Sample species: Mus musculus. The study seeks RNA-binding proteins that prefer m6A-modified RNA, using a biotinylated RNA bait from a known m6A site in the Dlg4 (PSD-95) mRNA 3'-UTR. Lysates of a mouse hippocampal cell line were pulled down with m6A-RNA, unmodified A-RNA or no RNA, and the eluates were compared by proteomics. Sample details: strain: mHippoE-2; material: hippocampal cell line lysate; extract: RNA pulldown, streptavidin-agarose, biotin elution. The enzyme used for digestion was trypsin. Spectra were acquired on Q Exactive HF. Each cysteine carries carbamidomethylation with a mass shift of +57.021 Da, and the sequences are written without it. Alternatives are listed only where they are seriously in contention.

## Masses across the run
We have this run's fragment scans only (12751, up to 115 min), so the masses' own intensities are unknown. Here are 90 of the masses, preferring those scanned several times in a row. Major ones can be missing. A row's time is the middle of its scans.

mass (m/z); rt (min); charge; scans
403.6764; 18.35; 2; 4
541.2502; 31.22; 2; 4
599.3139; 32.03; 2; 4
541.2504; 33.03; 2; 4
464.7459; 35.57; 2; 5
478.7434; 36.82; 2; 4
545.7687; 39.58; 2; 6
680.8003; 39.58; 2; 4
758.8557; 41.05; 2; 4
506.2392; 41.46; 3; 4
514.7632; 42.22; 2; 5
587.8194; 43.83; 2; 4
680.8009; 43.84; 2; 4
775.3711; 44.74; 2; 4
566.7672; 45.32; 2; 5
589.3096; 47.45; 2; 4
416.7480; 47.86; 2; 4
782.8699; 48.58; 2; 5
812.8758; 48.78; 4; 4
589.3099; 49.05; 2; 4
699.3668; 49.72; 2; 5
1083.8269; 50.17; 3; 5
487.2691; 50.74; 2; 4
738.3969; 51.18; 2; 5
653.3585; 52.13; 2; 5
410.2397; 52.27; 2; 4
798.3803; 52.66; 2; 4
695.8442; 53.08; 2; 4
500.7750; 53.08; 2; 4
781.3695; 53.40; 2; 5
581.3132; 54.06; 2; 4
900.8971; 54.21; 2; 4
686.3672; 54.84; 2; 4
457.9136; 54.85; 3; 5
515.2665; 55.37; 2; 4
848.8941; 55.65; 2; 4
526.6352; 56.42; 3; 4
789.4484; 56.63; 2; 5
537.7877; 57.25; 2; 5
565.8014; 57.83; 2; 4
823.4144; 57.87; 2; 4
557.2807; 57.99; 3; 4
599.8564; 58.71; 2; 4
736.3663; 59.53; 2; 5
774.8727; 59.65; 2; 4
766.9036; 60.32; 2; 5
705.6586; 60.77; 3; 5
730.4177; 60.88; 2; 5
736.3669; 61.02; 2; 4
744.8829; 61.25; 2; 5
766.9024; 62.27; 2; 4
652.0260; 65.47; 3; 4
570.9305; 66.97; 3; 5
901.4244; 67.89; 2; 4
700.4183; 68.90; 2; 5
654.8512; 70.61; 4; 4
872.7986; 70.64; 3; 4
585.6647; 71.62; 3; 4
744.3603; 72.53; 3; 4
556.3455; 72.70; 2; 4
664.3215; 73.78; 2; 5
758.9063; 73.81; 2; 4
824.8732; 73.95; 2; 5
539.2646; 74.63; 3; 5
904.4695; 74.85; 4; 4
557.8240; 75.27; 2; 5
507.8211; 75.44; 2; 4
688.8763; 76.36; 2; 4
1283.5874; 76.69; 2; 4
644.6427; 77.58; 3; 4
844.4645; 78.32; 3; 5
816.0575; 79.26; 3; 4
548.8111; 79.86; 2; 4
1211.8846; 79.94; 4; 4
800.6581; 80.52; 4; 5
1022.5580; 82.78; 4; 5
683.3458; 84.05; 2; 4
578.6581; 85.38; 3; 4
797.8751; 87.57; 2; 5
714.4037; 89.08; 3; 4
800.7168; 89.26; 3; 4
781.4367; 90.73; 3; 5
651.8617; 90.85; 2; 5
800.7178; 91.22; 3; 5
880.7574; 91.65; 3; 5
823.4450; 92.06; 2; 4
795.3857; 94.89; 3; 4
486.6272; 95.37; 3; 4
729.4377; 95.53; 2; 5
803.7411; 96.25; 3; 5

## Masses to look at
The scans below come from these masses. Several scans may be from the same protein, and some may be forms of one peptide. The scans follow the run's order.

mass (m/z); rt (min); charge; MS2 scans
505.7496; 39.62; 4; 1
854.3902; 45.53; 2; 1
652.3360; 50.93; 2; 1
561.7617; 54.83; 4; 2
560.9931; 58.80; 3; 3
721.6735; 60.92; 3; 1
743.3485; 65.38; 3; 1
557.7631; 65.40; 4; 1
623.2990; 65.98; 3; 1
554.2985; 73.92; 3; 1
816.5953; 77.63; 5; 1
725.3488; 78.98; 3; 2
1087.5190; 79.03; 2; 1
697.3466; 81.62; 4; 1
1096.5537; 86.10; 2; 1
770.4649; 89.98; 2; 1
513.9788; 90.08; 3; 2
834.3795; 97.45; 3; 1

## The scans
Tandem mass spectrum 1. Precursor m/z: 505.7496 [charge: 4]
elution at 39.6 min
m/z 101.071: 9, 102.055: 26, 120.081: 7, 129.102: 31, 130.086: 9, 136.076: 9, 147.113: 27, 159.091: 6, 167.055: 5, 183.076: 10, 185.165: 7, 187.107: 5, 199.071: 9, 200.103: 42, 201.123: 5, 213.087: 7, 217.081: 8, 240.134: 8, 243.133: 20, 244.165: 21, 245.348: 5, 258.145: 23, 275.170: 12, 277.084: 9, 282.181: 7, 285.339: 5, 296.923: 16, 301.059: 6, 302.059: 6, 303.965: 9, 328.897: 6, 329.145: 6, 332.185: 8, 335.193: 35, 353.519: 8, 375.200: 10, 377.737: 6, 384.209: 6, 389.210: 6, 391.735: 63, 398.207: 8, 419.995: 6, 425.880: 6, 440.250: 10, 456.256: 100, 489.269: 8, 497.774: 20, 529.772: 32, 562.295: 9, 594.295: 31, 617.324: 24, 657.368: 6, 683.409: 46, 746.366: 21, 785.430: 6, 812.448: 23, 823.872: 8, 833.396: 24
Rank 1: RRGDALIEM[+15.9949]ESEQDVQK
Estimated confidence: confident, 99%
Competing matches: none close
Explained peaks:
m/z 101.071: 9 <imm. Q>, 102.055: 26 <imm. E>, 120.081: 7 <?>, 129.102: 31 <y1-H2O>, 130.086: 9 <y1-NH3>, 136.076: 9 <?>, 147.113: 27 <y1>, 159.091: 6 <?>, 167.055: 5 <?>, 183.076: 10 <?>, 185.165: 7 <?>, 187.107: 5 <?>, 199.071: 9 <int(ES-H2O)>, 200.103: 42 <?>, 201.123: 5 <?>, 213.087: 7 <?>, 217.081: 8 <int(ES)>, 240.134: 8 <?>, 243.133: 20 <b4++>, 244.165: 21 <?>, 245.348: 5 <?>, 258.145: 23 <y2-NH3>, 275.170: 12 <y2>, 277.084: 9 <int(EM[+15.9949])>, 282.181: 7 <?>, 285.339: 5 <?>, 296.923: 16 <?>, 301.059: 6 <?>, 302.059: 6 <?>, 303.965: 9 <?>, 328.897: 6 <?>, 329.145: 6 <?>, 332.185: 8 <?>, 335.193: 35 <b6++>, 353.519: 8 <b9+++>, 375.200: 10 <?>, 377.737: 6 <?>, 384.209: 6 <?>, 389.210: 6 <?>, 391.735: 63 <b7++>, 398.207: 8 <?>, 419.995: 6 <?>, 425.880: 6 <?>, 440.250: 10 <?>, 456.256: 100 <b8++>, 489.269: 8 <y4>, 497.774: 20 <?>, 529.772: 32 <b9++>, 562.295: 9 <?>, 594.295: 31 <b10++>, 617.324: 24 <y5>, 657.368: 6 <?>, 683.409: 46 <?>, 746.366: 21 <y6>, 785.430: 6 <?>, 812.448: 23 <?>, 823.872: 8 <b14++>, 833.396: 24 <y7>

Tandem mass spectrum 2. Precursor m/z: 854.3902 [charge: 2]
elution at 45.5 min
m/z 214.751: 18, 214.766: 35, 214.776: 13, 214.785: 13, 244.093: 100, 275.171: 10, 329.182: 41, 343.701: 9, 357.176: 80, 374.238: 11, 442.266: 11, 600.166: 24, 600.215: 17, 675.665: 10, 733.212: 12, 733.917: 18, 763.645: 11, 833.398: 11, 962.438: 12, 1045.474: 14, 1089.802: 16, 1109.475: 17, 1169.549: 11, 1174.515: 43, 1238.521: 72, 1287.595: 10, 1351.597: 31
Rank 1: GDALIEM[+15.9949]ESEQDVQK
Estimated confidence: confident, 99%
Competing matches: none close
Explained peaks:
m/z 214.751: 18 <?>, 214.766: 35 <?>, 214.776: 13 <?>, 214.785: 13 <?>, 244.093: 100 <b3>, 275.171: 10 <y2>, 329.182: 41 <a4>, 343.701: 9 <?>, 357.176: 80 <b4>, 374.238: 11 <y3>, 442.266: 11 <?>, 600.166: 24 <?>, 600.215: 17 <?>, 675.665: 10 <?>, 733.212: 12 <?>, 733.917: 18 <?>, 763.645: 11 <?>, 833.398: 11 <y7>, 962.438: 12 <y8>, 1045.474: 14 <y9-CH4SO>, 1089.802: 16 <?>, 1109.475: 17 <y9>, 1169.549: 11 <?>, 1174.515: 43 <y10-CH4SO>, 1238.521: 72 <y10>, 1287.595: 10 <y11-CH4SO>, 1351.597: 31 <y11>

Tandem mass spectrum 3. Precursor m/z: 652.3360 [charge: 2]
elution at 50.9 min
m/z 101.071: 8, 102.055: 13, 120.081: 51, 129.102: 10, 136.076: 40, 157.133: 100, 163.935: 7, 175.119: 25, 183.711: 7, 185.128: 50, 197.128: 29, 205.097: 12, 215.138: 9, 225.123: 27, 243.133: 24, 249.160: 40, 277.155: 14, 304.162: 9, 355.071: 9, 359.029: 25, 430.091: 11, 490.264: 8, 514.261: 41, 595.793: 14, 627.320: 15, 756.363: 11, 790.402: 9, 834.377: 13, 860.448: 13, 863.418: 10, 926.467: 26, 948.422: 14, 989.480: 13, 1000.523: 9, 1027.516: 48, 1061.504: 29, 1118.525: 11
Rank 1: LYTGLEHDLSR
Estimated confidence: confident, 99%
Competing matches: none close
Explained peaks:
m/z 101.071: 8 <?>, 102.055: 13 <imm. E>, 120.081: 51 <?>, 129.102: 10 <?>, 136.076: 40 <imm. Y>, 157.133: 100 <?>, 163.935: 7 <?>, 175.119: 25 <y1>, 183.711: 7 <?>, 185.128: 50 <?>, 197.128: 29 <?>, 205.097: 12 <?>, 215.138: 9 <?>, 225.123: 27 <?>, 243.133: 24 <?>, 249.160: 40 <a2>, 277.155: 14 <b2>, 304.162: 9 <?>, 355.071: 9 <?>, 359.029: 25 <?>, 430.091: 11 <?>, 490.264: 8 <y4>, 514.261: 41 <y9++>, 595.793: 14 <y10++>, 627.320: 15 <y5>, 756.363: 11 <y6>, 790.402: 9 <?>, 834.377: 13 <?>, 860.448: 13 <?>, 863.418: 10 <?>, 926.467: 26 <y8>, 948.422: 14 <?>, 989.480: 13 <?>, 1000.523: 9 <?>, 1027.516: 48 <y9>, 1061.504: 29 <?>, 1118.525: 11 <?>

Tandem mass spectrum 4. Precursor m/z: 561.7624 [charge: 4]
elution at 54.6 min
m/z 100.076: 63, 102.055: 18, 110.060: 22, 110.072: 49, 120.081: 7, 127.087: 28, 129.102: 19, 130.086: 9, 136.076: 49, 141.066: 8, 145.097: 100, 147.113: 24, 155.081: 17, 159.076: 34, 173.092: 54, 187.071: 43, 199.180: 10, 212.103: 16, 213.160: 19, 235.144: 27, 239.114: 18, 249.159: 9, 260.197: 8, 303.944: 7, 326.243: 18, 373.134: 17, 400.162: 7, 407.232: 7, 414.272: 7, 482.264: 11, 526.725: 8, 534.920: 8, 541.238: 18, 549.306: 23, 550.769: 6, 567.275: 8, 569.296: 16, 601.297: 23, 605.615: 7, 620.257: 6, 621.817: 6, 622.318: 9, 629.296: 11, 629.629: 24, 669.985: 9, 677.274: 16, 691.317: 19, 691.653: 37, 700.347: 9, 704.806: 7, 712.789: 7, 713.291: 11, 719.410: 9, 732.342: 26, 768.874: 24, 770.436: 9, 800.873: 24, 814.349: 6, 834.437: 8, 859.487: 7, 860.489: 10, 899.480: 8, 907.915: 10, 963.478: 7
Rank 1: ATGEADVHFDTHEDAVAAM[+15.9949]LK
Estimated confidence: confident, 99%
Competing matches: none close
Explained peaks:
m/z 100.076: 63 <?>, 102.055: 18 <imm. E>, 110.060: 22 <?>, 110.072: 49 <imm. H>, 120.081: 7 <imm. F>, 127.087: 28 <?>, 129.102: 19 <y1-H2O>, 130.086: 9 <y1-NH3>, 136.076: 49 <?>, 141.066: 8 <int(TG-H2O)>, 145.097: 100 <a2>, 147.113: 24 <y1>, 155.081: 17 <b2-H2O>, 159.076: 34 <int(TG)>, 173.092: 54 <b2>, 187.071: 43 <int(GE)>, 199.180: 10 <?>, 212.103: 16 <b3-H2O>, 213.160: 19 <?>, 235.144: 27 <?>, 239.114: 18 <int(TH)>, 249.159: 9 <?>, 260.197: 8 <y2>, 303.944: 7 <?>, 326.243: 18 <?>, 373.134: 17 <int(GEAD)>, 400.162: 7 <int(HFD)>, 407.232: 7 <y3>, 414.272: 7 <y4-CH4SO>, 482.264: 11 <?>, 526.725: 8 <?>, 534.920: 8 <?>, 541.238: 18 <?>, 549.306: 23 <y5>, 550.769: 6 <y10++>, 567.275: 8 <y15+++>, 569.296: 16 <y11-CH4SO++>, 601.297: 23 <y11++>, 605.615: 7 <y16+++>, 620.257: 6 <?>, 621.817: 6 <?>, 622.318: 9 <?>, 629.296: 11 <y17+++>, 629.629: 24 <y17+++ 13C>, 669.985: 9 <?>, 677.274: 16 <?>, 691.317: 19 <y19+++>, 691.653: 37 <y19+++ 13C>, 700.347: 9 <y13-CH4SO++>, 704.806: 7 <?>, 712.789: 7 <?>, 713.291: 11 <?>, 719.410: 9 <y7>, 732.342: 26 <y13++>, 768.874: 24 <y14-CH4SO++>, 770.436: 9 <y8-CH4SO>, 800.873: 24 <y14++>, 814.349: 6 <?>, 834.437: 8 <y8>, 859.487: 7 <?>, 860.489: 10 <?>, 899.480: 8 <y9-CH4SO>, 907.915: 10 <y16++>, 963.478: 7 <y9>

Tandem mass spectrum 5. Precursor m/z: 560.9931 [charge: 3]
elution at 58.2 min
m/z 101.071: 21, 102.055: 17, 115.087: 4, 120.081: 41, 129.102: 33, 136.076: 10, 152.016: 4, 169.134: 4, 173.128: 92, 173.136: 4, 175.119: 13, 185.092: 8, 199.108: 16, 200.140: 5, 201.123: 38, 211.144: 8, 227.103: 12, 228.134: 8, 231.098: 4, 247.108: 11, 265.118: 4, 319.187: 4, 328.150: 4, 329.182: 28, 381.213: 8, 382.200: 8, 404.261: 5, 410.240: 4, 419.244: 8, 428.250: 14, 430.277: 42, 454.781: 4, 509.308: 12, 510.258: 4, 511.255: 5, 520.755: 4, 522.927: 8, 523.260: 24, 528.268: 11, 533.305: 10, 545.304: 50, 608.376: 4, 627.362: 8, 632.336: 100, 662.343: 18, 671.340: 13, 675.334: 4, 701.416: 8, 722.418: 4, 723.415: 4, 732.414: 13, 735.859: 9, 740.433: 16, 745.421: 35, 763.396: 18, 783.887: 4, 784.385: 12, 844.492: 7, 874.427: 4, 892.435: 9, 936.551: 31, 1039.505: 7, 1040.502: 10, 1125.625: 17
Rank 1: SLQVKPSPVLSDGVVR
Estimated confidence: confident, 99%
Competing matches: none close
Explained peaks:
m/z 101.071: 21 <imm. Q>, 102.055: 17 <?>, 115.087: 4 <?>, 120.081: 41 <?>, 129.102: 33 <?>, 136.076: 10 <?>, 152.016: 4 <?>, 169.134: 4 <?>, 173.128: 92 <a2>, 173.136: 4 <?>, 175.119: 13 <y1>, 185.092: 8 <int(PS)>, 199.108: 16 <?>, 200.140: 5 <int(QV-CO)>, 201.123: 38 <b2>, 211.144: 8 <?>, 227.103: 12 <?>, 228.134: 8 <int(QV)>, 231.098: 4 <?>, 247.108: 11 <?>, 265.118: 4 <?>, 319.187: 4 <?>, 328.150: 4 <?>, 329.182: 28 <b3>, 381.213: 8 <int(PSPV)>, 382.200: 8 <?>, 404.261: 5 <?>, 410.240: 4 <b4-H2O>, 419.244: 8 <b8++>, 428.250: 14 <b4>, 430.277: 42 <y4>, 454.781: 4 <?>, 509.308: 12 <?>, 510.258: 4 <?>, 511.255: 5 <?>, 520.755: 4 <?>, 522.927: 8 <?>, 523.260: 24 <?>, 528.268: 11 <?>, 533.305: 10 <?>, 545.304: 50 <y5>, 608.376: 4 <?>, 627.362: 8 <y12++>, 632.336: 100 <y6>, 662.343: 18 <?>, 671.340: 13 <?>, 675.334: 4 <?>, 701.416: 8 <?>, 722.418: 4 <b7-H2O>, 723.415: 4 <?>, 732.414: 13 <y14-NH3++>, 735.859: 9 <?>, 740.433: 16 <b7>, 745.421: 35 <y7>, 763.396: 18 <?>, 783.887: 4 <?>, 784.385: 12 <?>, 844.492: 7 <y8>, 874.427: 4 <?>, 892.435: 9 <?>, 936.551: 31 <b9>, 1039.505: 7 <?>, 1040.502: 10 <?>, 1125.625: 17 <y11>
Probably co-isolated: LPETSLFETEETRK, charge 3, m/z 560.62; its peaks: 211.144 [b2]; 404.261 [y3]; 528.268 [b5]; 533.305 [y4]; 662.343 [y5]; 763.396 [y6]; 892.435 [y7]; 1039.505 [y8]

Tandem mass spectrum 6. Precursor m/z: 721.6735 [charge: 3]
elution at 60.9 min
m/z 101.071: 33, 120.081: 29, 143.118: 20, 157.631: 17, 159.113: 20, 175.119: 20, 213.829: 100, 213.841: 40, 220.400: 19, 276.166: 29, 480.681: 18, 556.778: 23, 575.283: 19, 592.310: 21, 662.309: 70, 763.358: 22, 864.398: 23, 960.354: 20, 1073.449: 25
Rank 1: AEHM[+15.9949]ETNMLILTTPSSDTR
Estimated confidence: tentative, 60%
Competing matches: AEHMETNM[+15.9949]LILTTPSSDTR, doubtful, 30%
Explained peaks (best match):
m/z 101.071: 33 <?>, 120.081: 29 <?>, 143.118: 20 <?>, 157.631: 17 <?>, 159.113: 20 <?>, 175.119: 20 <y1>, 213.829: 100 <?>, 213.841: 40 <?>, 220.400: 19 <?>, 276.166: 29 <y2>, 480.681: 18 <b8++>, 556.778: 23 <?>, 575.283: 19 <?>, 592.310: 21 <?>, 662.309: 70 <y6>, 763.358: 22 <y7>, 864.398: 23 <y8>, 960.354: 20 <b8>, 1073.449: 25 <?>

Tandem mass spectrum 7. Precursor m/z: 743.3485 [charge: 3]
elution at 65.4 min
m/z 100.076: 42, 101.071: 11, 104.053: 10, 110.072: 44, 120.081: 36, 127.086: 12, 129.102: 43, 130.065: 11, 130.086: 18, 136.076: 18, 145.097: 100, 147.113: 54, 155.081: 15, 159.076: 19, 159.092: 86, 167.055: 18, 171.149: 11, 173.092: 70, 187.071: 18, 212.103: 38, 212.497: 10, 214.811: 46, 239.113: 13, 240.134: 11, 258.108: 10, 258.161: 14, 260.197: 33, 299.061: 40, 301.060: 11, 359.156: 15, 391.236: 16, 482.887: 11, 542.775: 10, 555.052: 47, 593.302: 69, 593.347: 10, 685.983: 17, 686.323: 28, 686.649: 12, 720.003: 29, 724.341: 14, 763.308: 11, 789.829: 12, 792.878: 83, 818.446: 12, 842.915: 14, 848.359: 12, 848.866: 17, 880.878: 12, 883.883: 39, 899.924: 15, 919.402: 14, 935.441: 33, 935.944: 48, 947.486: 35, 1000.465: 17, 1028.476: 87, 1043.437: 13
Compared with scan 4, the neutral mass is about 16.00 Da lighter. Shared peaks include scan 4's b2, y1 and y2. Moved by the same mass, divided by the ion's charge: that scan's y3 to 391.236, y8 to 818.446, y9 to 947.486, y10++ to 542.775, y11++ to 593.302.
Rank 1: ATGEADVHFDTHEDAVAAMLK
Estimated confidence: confident, 99%
Competing matches: none close
Explained peaks:
m/z 100.076: 42 <?>, 101.071: 11 <?>, 104.053: 10 <imm. M>, 110.072: 44 <imm. H>, 120.081: 36 <imm. F>, 127.086: 12 <?>, 129.102: 43 <y1-H2O>, 130.065: 11 <?>, 130.086: 18 <y1-NH3>, 136.076: 18 <?>, 145.097: 100 <a2>, 147.113: 54 <y1>, 155.081: 15 <b2-H2O>, 159.076: 19 <int(TG)>, 159.092: 86 <?>, 167.055: 18 <?>, 171.149: 11 <?>, 173.092: 70 <b2>, 187.071: 18 <int(GE)>, 212.103: 38 <b3-H2O>, 212.497: 10 <?>, 214.811: 46 <?>, 239.113: 13 <int(TH)>, 240.134: 11 <?>, 258.108: 10 <int(GEA)>, 258.161: 14 <?>, 260.197: 33 <y2>, 299.061: 40 <?>, 301.060: 11 <?>, 359.156: 15 <b4>, 391.236: 16 <y3>, 482.887: 11 <?>, 542.775: 10 <y10++>, 555.052: 47 <?>, 593.302: 69 <y11++>, 593.347: 10 <?>, 685.983: 17 <y19+++>, 686.323: 28 <y19+++ 13C>, 686.649: 12 <?>, 720.003: 29 <?>, 724.341: 14 <y13++>, 763.308: 11 <b14++>, 789.829: 12 <b15-H2O++>, 792.878: 83 <y14++>, 818.446: 12 <y8>, 842.915: 14 <?>, 848.359: 12 <b16++>, 848.866: 17 <b16++ 13C>, 880.878: 12 <?>, 883.883: 39 <b17++>, 899.924: 15 <y16++>, 919.402: 14 <b18++>, 935.441: 33 <y17++>, 935.944: 48 <y17++ 13C>, 947.486: 35 <y9>, 1000.465: 17 <?>, 1028.476: 87 <y19++>, 1043.437: 13 <b10>

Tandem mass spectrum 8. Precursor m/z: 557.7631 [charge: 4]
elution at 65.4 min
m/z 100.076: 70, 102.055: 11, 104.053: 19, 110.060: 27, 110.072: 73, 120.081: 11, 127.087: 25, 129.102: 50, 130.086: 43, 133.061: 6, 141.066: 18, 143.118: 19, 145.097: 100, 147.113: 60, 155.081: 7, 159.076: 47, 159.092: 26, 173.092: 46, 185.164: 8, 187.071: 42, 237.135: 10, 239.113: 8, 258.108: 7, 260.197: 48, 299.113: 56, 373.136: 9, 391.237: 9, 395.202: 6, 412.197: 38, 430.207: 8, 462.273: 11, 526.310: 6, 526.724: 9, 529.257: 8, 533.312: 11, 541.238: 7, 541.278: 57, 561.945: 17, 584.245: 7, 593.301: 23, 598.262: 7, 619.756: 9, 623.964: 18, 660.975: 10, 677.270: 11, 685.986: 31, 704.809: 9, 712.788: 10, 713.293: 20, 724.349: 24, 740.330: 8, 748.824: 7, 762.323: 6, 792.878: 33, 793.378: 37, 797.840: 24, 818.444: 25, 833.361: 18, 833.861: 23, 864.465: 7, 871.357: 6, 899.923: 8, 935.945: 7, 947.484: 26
The same neutral mass as scan 7, in a different charge state and at about the same time. Recurring here: scan 7's y3, y8, y9, y11++, y13++, y14++, y16++ and y19+++.
Rank 1: ATGEADVHFDTHEDAVAAMLK
Estimated confidence: confident, 99%
Competing matches: none close
Explained peaks:
m/z 100.076: 70 <?>, 102.055: 11 <imm. E>, 104.053: 19 <imm. M>, 110.060: 27 <?>, 110.072: 73 <imm. H>, 120.081: 11 <imm. F>, 127.087: 25 <?>, 129.102: 50 <y1-H2O>, 130.086: 43 <y1-NH3>, 133.061: 6 <?>, 141.066: 18 <int(TG-H2O)>, 143.118: 19 <?>, 145.097: 100 <a2>, 147.113: 60 <y1>, 155.081: 7 <b2-H2O>, 159.076: 47 <int(TG)>, 159.092: 26 <?>, 173.092: 46 <b2>, 185.164: 8 <?>, 187.071: 42 <int(GE)>, 237.135: 10 <int(VH)>, 239.113: 8 <int(TH)>, 258.108: 7 <int(GEA)>, 260.197: 48 <y2>, 299.113: 56 <?>, 373.136: 9 <int(GEAD)>, 391.237: 9 <y3>, 395.202: 6 <?>, 412.197: 38 <?>, 430.207: 8 <?>, 462.273: 11 <y4>, 526.310: 6 <?>, 526.724: 9 <?>, 529.257: 8 <?>, 533.312: 11 <y5>, 541.238: 7 <?>, 541.278: 57 <?>, 561.945: 17 <y15+++>, 584.245: 7 <?>, 593.301: 23 <y11++>, 598.262: 7 <?>, 619.756: 9 <?>, 623.964: 18 <y17+++>, 660.975: 10 <?>, 677.270: 11 <?>, 685.986: 31 <y19+++>, 704.809: 9 <?>, 712.788: 10 <?>, 713.293: 20 <?>, 724.349: 24 <y13++>, 740.330: 8 <?>, 748.824: 7 <?>, 762.323: 6 <?>, 792.878: 33 <y14++>, 793.378: 37 <y14++ 13C>, 797.840: 24 <?>, 818.444: 25 <y8>, 833.361: 18 <?>, 833.861: 23 <?>, 864.465: 7 <?>, 871.357: 6 <?>, 899.923: 8 <y16++>, 935.945: 7 <?>, 947.484: 26 <y9>

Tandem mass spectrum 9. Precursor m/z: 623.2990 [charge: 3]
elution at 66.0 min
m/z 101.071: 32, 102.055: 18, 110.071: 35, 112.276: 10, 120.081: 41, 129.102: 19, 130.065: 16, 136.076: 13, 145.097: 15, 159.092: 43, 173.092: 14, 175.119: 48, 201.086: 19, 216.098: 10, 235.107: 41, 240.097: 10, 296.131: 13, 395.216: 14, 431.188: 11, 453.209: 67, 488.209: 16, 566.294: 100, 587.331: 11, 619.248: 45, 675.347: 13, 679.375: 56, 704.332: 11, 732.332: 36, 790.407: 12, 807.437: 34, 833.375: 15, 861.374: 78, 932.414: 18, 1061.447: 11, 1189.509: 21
Rank 1: SREDMIEAEQIIYDR
Estimated confidence: confident, 99%
Competing matches: none close
Explained peaks:
m/z 101.071: 32 <imm. Q>, 102.055: 18 <imm. E>, 110.071: 35 <?>, 112.276: 10 <?>, 120.081: 41 <?>, 129.102: 19 <?>, 130.065: 16 <?>, 136.076: 13 <imm. Y>, 145.097: 15 <?>, 159.092: 43 <?>, 173.092: 14 <int(EA-CO)>, 175.119: 48 <y1>, 201.086: 19 <int(EA)>, 216.098: 10 <?>, 235.107: 41 <?>, 240.097: 10 <?>, 296.131: 13 <?>, 395.216: 14 <y6-H2O++>, 431.188: 11 <b7++>, 453.209: 67 <y3>, 488.209: 16 <b4>, 566.294: 100 <y4>, 587.331: 11 <?>, 619.248: 45 <b5>, 675.347: 13 <?>, 679.375: 56 <y5>, 704.332: 11 <?>, 732.332: 36 <b6>, 790.407: 12 <y6-NH3>, 807.437: 34 <y6>, 833.375: 15 <a7>, 861.374: 78 <b7>, 932.414: 18 <b8>, 1061.447: 11 <b9>, 1189.509: 21 <b10>

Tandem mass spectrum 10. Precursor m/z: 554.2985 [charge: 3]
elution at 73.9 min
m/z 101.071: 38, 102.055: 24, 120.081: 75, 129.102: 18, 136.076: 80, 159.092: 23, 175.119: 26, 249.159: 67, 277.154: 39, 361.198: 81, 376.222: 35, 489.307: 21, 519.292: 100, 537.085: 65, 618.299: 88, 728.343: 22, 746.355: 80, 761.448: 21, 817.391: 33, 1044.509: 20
Rank 1: LYVLQGGLAQQEWR
Estimated confidence: confident, 99%
Competing matches: none close
Explained peaks:
m/z 101.071: 38 <imm. Q>, 102.055: 24 <imm. E>, 120.081: 75 <?>, 129.102: 18 <?>, 136.076: 80 <imm. Y>, 159.092: 23 <imm. W>, 175.119: 26 <y1>, 249.159: 67 <a2>, 277.154: 39 <b2>, 361.198: 81 <y2>, 376.222: 35 <b3>, 489.307: 21 <b4>, 519.292: 100 <?>, 537.085: 65 <?>, 618.299: 88 <y4>, 728.343: 22 <y5-H2O>, 746.355: 80 <y5>, 761.448: 21 <?>, 817.391: 33 <y6>, 1044.509: 20 <y9>

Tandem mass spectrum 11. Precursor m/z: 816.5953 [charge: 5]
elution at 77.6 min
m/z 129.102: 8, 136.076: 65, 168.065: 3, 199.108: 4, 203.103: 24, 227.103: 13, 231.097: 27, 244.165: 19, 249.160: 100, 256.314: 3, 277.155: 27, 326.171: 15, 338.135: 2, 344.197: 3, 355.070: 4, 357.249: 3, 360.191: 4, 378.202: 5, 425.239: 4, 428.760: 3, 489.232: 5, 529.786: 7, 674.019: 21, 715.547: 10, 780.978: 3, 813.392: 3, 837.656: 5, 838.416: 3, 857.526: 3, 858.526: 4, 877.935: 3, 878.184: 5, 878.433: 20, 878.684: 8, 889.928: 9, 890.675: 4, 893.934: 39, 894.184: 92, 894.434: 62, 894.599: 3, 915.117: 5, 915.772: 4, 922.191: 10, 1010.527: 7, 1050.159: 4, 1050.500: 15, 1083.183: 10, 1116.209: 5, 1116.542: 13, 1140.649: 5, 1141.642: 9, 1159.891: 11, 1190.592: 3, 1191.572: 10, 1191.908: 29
Rank 1: YITEPEVVFEEHEVNEDIRPM[+15.9949]TAFESDKEIELPK
Estimated confidence: fairly confident, 90%
Competing matches: none close
Explained peaks:
m/z 129.102: 8 <y1-H2O>, 136.076: 65 <imm. Y>, 168.065: 3 <?>, 199.108: 4 <?>, 203.103: 24 <?>, 227.103: 13 <?>, 231.097: 27 <?>, 244.165: 19 <y2>, 249.160: 100 <a2>, 256.314: 3 <?>, 277.155: 27 <b2>, 326.171: 15 <int(PEV)>, 338.135: 2 <?>, 344.197: 3 <?>, 355.070: 4 <?>, 357.249: 3 <y3>, 360.191: 4 <b3-H2O>, 378.202: 5 <b3>, 425.239: 4 <int(PEVV)>, 428.760: 3 <y7++>, 489.232: 5 <b4-H2O>, 529.786: 7 <y9++>, 674.019: 21 <y17+++>, 715.547: 10 <?>, 780.978: 3 <?>, 813.392: 3 <?>, 837.656: 5 <?>, 838.416: 3 <?>, 857.526: 3 <?>, 858.526: 4 <?>, 877.935: 3 <?>, 878.184: 5 <?>, 878.433: 20 <?>, 878.684: 8 <?>, 889.928: 9 <?>, 890.675: 4 <?>, 893.934: 39 <?>, 894.184: 92 <?>, 894.434: 62 <?>, 894.599: 3 <?>, 915.117: 5 <y23+++>, 915.772: 4 <?>, 922.191: 10 <?>, 1010.527: 7 <y17++>, 1050.159: 4 <y26+++>, 1050.500: 15 <?>, 1083.183: 10 <y27+++>, 1116.209: 5 <y28+++>, 1116.542: 13 <y28+++ 13C>, 1140.649: 5 <?>, 1141.642: 9 <?>, 1159.891: 11 <?>, 1190.592: 3 <?>, 1191.572: 10 <y30+++>, 1191.908: 29 <y30+++ 13C>

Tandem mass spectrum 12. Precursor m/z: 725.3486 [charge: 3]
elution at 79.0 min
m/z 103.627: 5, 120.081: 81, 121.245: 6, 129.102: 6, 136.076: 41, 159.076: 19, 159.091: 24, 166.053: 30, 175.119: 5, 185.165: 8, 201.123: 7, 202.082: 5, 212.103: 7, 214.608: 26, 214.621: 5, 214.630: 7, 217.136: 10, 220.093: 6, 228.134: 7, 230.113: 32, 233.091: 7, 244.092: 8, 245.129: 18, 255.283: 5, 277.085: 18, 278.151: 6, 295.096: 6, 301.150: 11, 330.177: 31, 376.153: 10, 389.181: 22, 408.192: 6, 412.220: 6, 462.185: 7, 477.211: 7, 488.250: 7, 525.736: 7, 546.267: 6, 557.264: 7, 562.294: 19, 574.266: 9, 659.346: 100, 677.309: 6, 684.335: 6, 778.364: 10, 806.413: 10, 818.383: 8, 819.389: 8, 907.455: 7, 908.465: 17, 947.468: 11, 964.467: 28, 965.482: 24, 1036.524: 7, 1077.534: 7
Rank 1: TGAACLPFYSAAGTFPSGVSGR
Estimated confidence: confident, 99%
Competing matches: none close
Explained peaks:
m/z 103.627: 5 <?>, 120.081: 81 <imm. F>, 121.245: 6 <?>, 129.102: 6 <?>, 136.076: 41 <imm. Y>, 159.076: 19 <b2>, 159.091: 24 <?>, 166.053: 30 <?>, 175.119: 5 <y1>, 185.165: 8 <?>, 201.123: 7 <?>, 202.082: 5 <?>, 212.103: 7 <b3-H2O>, 214.608: 26 <?>, 214.621: 5 <?>, 214.630: 7 <?>, 217.136: 10 <?>, 220.093: 6 <?>, 228.134: 7 <?>, 230.113: 32 <b3>, 233.091: 7 <?>, 244.092: 8 <?>, 245.129: 18 <int(PF)>, 255.283: 5 <?>, 277.085: 18 <?>, 278.151: 6 <?>, 295.096: 6 <?>, 301.150: 11 <b4>, 330.177: 31 <y7++>, 376.153: 10 <?>, 389.181: 22 <int(FPSG)>, 408.192: 6 <int(PFY)>, 412.220: 6 <?>, 462.185: 7 <?>, 477.211: 7 <?>, 488.250: 7 <?>, 525.736: 7 <?>, 546.267: 6 <a6>, 557.264: 7 <?>, 562.294: 19 <y6>, 574.266: 9 <b6>, 659.346: 100 <y7>, 677.309: 6 <?>, 684.335: 6 <?>, 778.364: 10 <?>, 806.413: 10 <y8>, 818.383: 8 <b8>, 819.389: 8 <b8 13C>, 907.455: 7 <y9>, 908.465: 17 <?>, 947.468: 11 <?>, 964.467: 28 <?>, 965.482: 24 <?>, 1036.524: 7 <?>, 1077.534: 7 <?>

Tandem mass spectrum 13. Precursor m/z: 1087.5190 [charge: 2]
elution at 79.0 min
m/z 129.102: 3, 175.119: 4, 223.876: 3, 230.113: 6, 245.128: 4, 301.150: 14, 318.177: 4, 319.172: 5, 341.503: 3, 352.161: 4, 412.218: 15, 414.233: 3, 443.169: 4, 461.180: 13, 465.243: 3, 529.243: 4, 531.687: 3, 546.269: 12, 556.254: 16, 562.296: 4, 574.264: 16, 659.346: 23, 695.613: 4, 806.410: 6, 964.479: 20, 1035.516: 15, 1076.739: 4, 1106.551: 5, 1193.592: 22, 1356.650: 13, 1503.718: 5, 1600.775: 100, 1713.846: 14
Same neutral mass as scan 12, in a different charge state and at about the same time. The peaks in common include scan 12's b3, b4, b6, y1, y6, y7 and y8.
Rank 1: TGAACLPFYSAAGTFPSGVSGR
Estimated confidence: confident, 99%
Competing matches: none close
Explained peaks:
m/z 129.102: 3 <?>, 175.119: 4 <y1>, 223.876: 3 <?>, 230.113: 6 <b3>, 245.128: 4 <int(PF)>, 301.150: 14 <b4>, 318.177: 4 <?>, 319.172: 5 <y3>, 341.503: 3 <?>, 352.161: 4 <?>, 412.218: 15 <?>, 414.233: 3 <?>, 443.169: 4 <b5-H2O>, 461.180: 13 <b5>, 465.243: 3 <?>, 529.243: 4 <?>, 531.687: 3 <?>, 546.269: 12 <a6>, 556.254: 16 <b6-H2O>, 562.296: 4 <y6>, 574.264: 16 <b6>, 659.346: 23 <y7>, 695.613: 4 <?>, 806.410: 6 <y8>, 964.479: 20 <y10>, 1035.516: 15 <y11>, 1076.739: 4 <?>, 1106.551: 5 <y12>, 1193.592: 22 <y13>, 1356.650: 13 <y14>, 1503.718: 5 <y15>, 1600.775: 100 <y16>, 1713.846: 14 <y17>

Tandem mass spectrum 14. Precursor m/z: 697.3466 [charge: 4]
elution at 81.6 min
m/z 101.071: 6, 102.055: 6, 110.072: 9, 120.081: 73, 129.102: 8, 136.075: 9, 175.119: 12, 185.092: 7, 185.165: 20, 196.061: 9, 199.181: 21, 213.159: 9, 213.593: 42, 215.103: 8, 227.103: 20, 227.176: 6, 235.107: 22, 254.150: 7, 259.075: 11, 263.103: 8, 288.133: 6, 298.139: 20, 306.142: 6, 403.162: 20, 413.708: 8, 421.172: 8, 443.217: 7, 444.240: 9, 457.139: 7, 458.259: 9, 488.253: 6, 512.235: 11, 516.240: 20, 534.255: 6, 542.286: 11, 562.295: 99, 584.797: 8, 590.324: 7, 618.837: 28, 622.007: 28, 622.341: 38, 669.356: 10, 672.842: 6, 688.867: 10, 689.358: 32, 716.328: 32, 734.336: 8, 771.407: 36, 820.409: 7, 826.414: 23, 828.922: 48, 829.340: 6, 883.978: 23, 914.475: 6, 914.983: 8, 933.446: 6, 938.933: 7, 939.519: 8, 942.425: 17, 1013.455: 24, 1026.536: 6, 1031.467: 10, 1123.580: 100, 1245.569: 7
Rank 1: EM[+15.9949]SEKLPEAVDFGTLPSLHFVHMR
Estimated confidence: confident, 99%
Competing matches: none close
Explained peaks:
m/z 101.071: 6 <?>, 102.055: 6 <a1>, 110.072: 9 <imm. H>, 120.081: 73 <imm. F>, 129.102: 8 <?>, 136.075: 9 <?>, 175.119: 12 <y1>, 185.092: 7 <int(PS)>, 185.165: 20 <?>, 196.061: 9 <?>, 199.181: 21 <?>, 213.159: 9 <?>, 213.593: 42 <?>, 215.103: 8 <int(VD)>, 227.103: 20 <int(PE)>, 227.176: 6 <?>, 235.107: 22 <int(DF-CO)>, 254.150: 7 <?>, 259.075: 11 <b2-H2O>, 263.103: 8 <int(DF)>, 288.133: 6 <int(FGT-H2O)>, 298.139: 20 <int(PEA)>, 306.142: 6 <int(FGT)>, 403.162: 20 <?>, 413.708: 8 <y6++>, 421.172: 8 <int(DFGT)>, 443.217: 7 <y3>, 444.240: 9 <?>, 457.139: 7 <?>, 458.259: 9 <int(SEKL)>, 488.253: 6 <?>, 512.235: 11 <int(PEAVD)>, 516.240: 20 <b9++>, 534.255: 6 <?>, 542.286: 11 <y4>, 562.295: 99 <y9++>, 584.797: 8 <?>, 590.324: 7 <?>, 618.837: 28 <y10++>, 622.007: 28 <?>, 622.341: 38 <?>, 669.356: 10 <y11++>, 672.842: 6 <?>, 688.867: 10 <y12-H2O++>, 689.358: 32 <y5>, 716.328: 32 <b6-H2O>, 734.336: 8 <b6>, 771.407: 36 <y13++>, 820.409: 7 <y14-NH3++>, 826.414: 23 <y6>, 828.922: 48 <y14++>, 829.340: 6 <?>, 883.978: 23 <?>, 914.475: 6 <?>, 914.983: 8 <?>, 933.446: 6 <?>, 938.933: 7 <?>, 939.519: 8 <?>, 942.425: 17 <b8-H2O>, 1013.455: 24 <b9-H2O>, 1026.536: 6 <y8>, 1031.467: 10 <b9>, 1123.580: 100 <y9>, 1245.569: 7 <b11>

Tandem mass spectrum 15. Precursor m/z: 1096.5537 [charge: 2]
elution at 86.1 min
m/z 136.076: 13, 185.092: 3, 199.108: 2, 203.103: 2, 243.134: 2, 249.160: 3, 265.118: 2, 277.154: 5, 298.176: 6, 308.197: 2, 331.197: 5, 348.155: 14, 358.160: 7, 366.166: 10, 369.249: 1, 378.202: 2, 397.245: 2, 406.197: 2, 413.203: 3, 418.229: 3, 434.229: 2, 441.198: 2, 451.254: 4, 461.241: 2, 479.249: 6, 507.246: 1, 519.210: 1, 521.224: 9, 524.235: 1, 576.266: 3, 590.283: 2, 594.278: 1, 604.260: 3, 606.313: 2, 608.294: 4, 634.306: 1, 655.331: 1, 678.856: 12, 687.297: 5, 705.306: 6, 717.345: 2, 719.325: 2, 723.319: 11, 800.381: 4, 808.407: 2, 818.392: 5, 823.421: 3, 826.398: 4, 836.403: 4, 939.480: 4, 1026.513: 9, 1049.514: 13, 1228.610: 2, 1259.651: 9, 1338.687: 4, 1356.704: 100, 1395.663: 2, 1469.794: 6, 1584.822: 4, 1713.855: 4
Rank 1: TTYLEDLPPLPEYELSPSK
Estimated confidence: confident, 99%
Competing matches: none close
Explained peaks:
m/z 136.076: 13 <imm. Y>, 185.092: 3 <b2-H2O>, 199.108: 2 <?>, 203.103: 2 <b2>, 243.134: 2 <int(LE)>, 249.160: 3 <int(YL-CO)>, 265.118: 2 <int(TY)>, 277.154: 5 <int(YL)>, 298.176: 6 <int(LSP)>, 308.197: 2 <int(LPP)>, 331.197: 5 <y3>, 348.155: 14 <b3-H2O>, 358.160: 7 <int(LED)>, 366.166: 10 <b3>, 369.249: 1 <?>, 378.202: 2 <int(TYL)>, 397.245: 2 <?>, 406.197: 2 <int(YLE)>, 413.203: 3 <?>, 418.229: 3 <y4>, 434.229: 2 <?>, 441.198: 2 <?>, 451.254: 4 <a4>, 461.241: 2 <b4-H2O>, 479.249: 6 <b4>, 507.246: 1 <int(TYLE)>, 519.210: 1 <int(PEYE)>, 521.224: 9 <int(YLED)>, 524.235: 1 <?>, 576.266: 3 <?>, 590.283: 2 <b5-H2O>, 594.278: 1 <?>, 604.260: 3 <?>, 606.313: 2 <?>, 608.294: 4 <b5>, 634.306: 1 <?>, 655.331: 1 <?>, 678.856: 12 <y12++>, 687.297: 5 <?>, 705.306: 6 <b6-H2O>, 717.345: 2 <?>, 719.325: 2 <int(PEYELS)>, 723.319: 11 <b6>, 800.381: 4 <?>, 808.407: 2 <a7>, 818.392: 5 <b7-H2O>, 823.421: 3 <y7>, 826.398: 4 <?>, 836.403: 4 <b7>, 939.480: 4 <?>, 1026.513: 9 <?>, 1049.514: 13 <y9>, 1228.610: 2 <?>, 1259.651: 9 <y11>, 1338.687: 4 <y12-H2O>, 1356.704: 100 <y12>, 1395.663: 2 <?>, 1469.794: 6 <y13>, 1584.822: 4 <y14>, 1713.855: 4 <y15>

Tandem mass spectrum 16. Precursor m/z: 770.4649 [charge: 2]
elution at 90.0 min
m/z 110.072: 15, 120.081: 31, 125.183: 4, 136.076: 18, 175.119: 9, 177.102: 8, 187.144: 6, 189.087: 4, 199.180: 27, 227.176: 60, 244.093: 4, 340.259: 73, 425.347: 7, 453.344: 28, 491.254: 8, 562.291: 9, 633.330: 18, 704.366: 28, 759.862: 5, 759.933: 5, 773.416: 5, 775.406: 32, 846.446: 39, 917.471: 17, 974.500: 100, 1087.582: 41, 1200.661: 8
Rank 1: LLLLLGAAAAAASQTR
Estimated confidence: confident, 99%
Competing matches: none close
Explained peaks:
m/z 110.072: 15 <?>, 120.081: 31 <?>, 125.183: 4 <?>, 136.076: 18 <?>, 175.119: 9 <y1>, 177.102: 8 <?>, 187.144: 6 <?>, 189.087: 4 <?>, 199.180: 27 <a2>, 227.176: 60 <b2>, 244.093: 4 <?>, 340.259: 73 <b3>, 425.347: 7 <a4>, 453.344: 28 <b4>, 491.254: 8 <y4>, 562.291: 9 <y5>, 633.330: 18 <y6>, 704.366: 28 <y7>, 759.862: 5 <?>, 759.933: 5 <?>, 773.416: 5 <?>, 775.406: 32 <y8>, 846.446: 39 <y9>, 917.471: 17 <y10>, 974.500: 100 <y11>, 1087.582: 41 <y12>, 1200.661: 8 <y13>

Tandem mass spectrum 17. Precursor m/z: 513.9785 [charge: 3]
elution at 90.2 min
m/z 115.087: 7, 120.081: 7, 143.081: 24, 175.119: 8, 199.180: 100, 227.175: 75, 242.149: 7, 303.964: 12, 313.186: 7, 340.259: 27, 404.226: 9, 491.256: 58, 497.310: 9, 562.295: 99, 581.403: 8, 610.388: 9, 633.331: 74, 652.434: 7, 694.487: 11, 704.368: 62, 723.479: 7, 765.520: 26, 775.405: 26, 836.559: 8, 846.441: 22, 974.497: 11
The same neutral mass as scan 16, in a different charge state and at about the same time. Shared peaks include that scan's y1, y4, y5, y6, y7, y8, y9 and y11.
Rank 1: LLLLLGAAAAAASQTR
Estimated confidence: confident, 99%
Competing matches: none close
Explained peaks:
m/z 115.087: 7 <int(AA-CO)>, 120.081: 7 <?>, 143.081: 24 <int(AA)>, 175.119: 8 <y1>, 199.180: 100 <a2>, 227.175: 75 <b2>, 242.149: 7 <int(LGA)>, 303.964: 12 <?>, 313.186: 7 <int(LGAA)>, 340.259: 27 <b3>, 404.226: 9 <y3>, 491.256: 58 <y4>, 497.310: 9 <?>, 562.295: 99 <y5>, 581.403: 8 <?>, 610.388: 9 <?>, 633.331: 74 <y6>, 652.434: 7 <?>, 694.487: 11 <b7>, 704.368: 62 <y7>, 723.479: 7 <?>, 765.520: 26 <b8>, 775.405: 26 <y8>, 836.559: 8 <b9>, 846.441: 22 <y9>, 974.497: 11 <y11>

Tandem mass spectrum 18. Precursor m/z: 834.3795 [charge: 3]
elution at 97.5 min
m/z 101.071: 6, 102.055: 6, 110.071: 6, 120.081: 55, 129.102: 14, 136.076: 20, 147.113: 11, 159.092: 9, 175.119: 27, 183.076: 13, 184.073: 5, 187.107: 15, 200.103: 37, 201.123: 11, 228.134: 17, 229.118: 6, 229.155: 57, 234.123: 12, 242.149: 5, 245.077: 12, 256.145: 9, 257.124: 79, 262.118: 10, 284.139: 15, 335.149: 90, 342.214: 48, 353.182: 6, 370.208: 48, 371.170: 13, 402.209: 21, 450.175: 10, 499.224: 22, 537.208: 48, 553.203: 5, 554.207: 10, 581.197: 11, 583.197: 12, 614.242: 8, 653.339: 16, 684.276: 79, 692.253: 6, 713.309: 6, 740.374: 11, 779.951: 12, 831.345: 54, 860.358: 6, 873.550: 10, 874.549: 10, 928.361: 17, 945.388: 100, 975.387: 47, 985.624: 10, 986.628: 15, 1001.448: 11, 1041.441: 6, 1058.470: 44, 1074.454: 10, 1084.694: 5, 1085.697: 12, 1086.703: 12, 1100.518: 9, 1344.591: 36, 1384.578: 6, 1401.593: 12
Rank 1: AQGLPWSCTVEDVLNFFSDCR
Estimated confidence: confident, 99%
Competing matches: none close
Explained peaks:
m/z 101.071: 6 <imm. Q>, 102.055: 6 <imm. E>, 110.071: 6 <?>, 120.081: 55 <imm. F>, 129.102: 14 <?>, 136.076: 20 <?>, 147.113: 11 <?>, 159.092: 9 <imm. W>, 175.119: 27 <y1>, 183.076: 13 <b2-NH3>, 184.073: 5 <?>, 187.107: 15 <?>, 200.103: 37 <b2>, 201.123: 11 <int(TV)>, 228.134: 17 <int(LN)>, 229.118: 6 <int(VE)>, 229.155: 57 <?>, 234.123: 12 <int(NF-CO)>, 242.149: 5 <?>, 245.077: 12 <int(ED)>, 256.145: 9 <int(PW-CO)>, 257.124: 79 <b3>, 262.118: 10 <int(NF)>, 284.139: 15 <int(PW)>, 335.149: 90 <y2>, 342.214: 48 <a4>, 353.182: 6 <b4-NH3>, 370.208: 48 <b4>, 371.170: 13 <int(PWS)>, 402.209: 21 <?>, 450.175: 10 <y3>, 499.224: 22 <?>, 537.208: 48 <y4>, 553.203: 5 <?>, 554.207: 10 <?>, 581.197: 11 <?>, 583.197: 12 <?>, 614.242: 8 <?>, 653.339: 16 <b6>, 684.276: 79 <y5>, 692.253: 6 <?>, 713.309: 6 <?>, 740.374: 11 <b7>, 779.951: 12 <?>, 831.345: 54 <y6>, 860.358: 6 <?>, 873.550: 10 <?>, 874.549: 10 <?>, 928.361: 17 <y7-NH3>, 945.388: 100 <y7>, 975.387: 47 <?>, 985.624: 10 <?>, 986.628: 15 <?>, 1001.448: 11 <b9>, 1041.441: 6 <y8-NH3>, 1058.470: 44 <y8>, 1074.454: 10 <?>, 1084.694: 5 <?>, 1085.697: 12 <?>, 1086.703: 12 <?>, 1100.518: 9 <b10>, 1344.591: 36 <b12>, 1384.578: 6 <y11-NH3>, 1401.593: 12 <?>

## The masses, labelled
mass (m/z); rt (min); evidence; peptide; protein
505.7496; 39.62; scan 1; RRGDALIEM[+15.9949]ESEQDVQK; Grsf1
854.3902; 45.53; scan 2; GDALIEM[+15.9949]ESEQDVQK; Grsf1
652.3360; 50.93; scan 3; LYTGLEHDLSR; Psme4
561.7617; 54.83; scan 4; ATGEADVHFDTHEDAVAAM[+15.9949]LK; Grsf1
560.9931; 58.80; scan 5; SLQVKPSPVLSDGVVR; Grsf1
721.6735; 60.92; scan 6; AEHM[+15.9949]ETNMLILTTPSSDTR (site uncertain); Mprip
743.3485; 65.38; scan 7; ATGEADVHFDTHEDAVAAMLK; Grsf1
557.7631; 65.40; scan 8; ATGEADVHFDTHEDAVAAMLK; Grsf1
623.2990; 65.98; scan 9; SREDMIEAEQIIYDR; Psme4
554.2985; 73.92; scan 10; LYVLQGGLAQQEWR; Psme4
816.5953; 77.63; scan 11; YITEPEVVFEEHEVNEDIRPM[+15.9949]TAFESDKEIELPK; Grsf1
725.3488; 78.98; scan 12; TGAACLPFYSAAGTFPSGVSGR; Grsf1
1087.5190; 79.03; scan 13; TGAACLPFYSAAGTFPSGVSGR; Grsf1
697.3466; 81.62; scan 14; EM[+15.9949]SEKLPEAVDFGTLPSLHFVHMR; Grsf1
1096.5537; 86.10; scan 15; TTYLEDLPPLPEYELSPSK; Grsf1
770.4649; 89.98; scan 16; LLLLLGAAAAAASQTR; Grsf1
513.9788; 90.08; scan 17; LLLLLGAAAAAASQTR; Grsf1
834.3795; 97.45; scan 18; AQGLPWSCTVEDVLNFFSDCR; Grsf1

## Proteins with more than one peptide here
- Scans 1, 2, 4, 5, 7, 8, 11, 12, 13, 14, 15, 16, 17 and 18: 10 peptides of G-rich sequence factor 1 (Grsf1, Q8C5Q4). These scans cover residues 25-46, 49-64, 122-140, 153-173, 191-207, 237-252, 348-405 and 438-458 of its 479 residues.
- Scans 3, 9 and 10: 3 peptides of Proteasome activator complex subunit 4 (Psme4, Q5SSW2). These scans cover residues 851-861, 1298-1312 and 1465-1478 of its 1843 residues.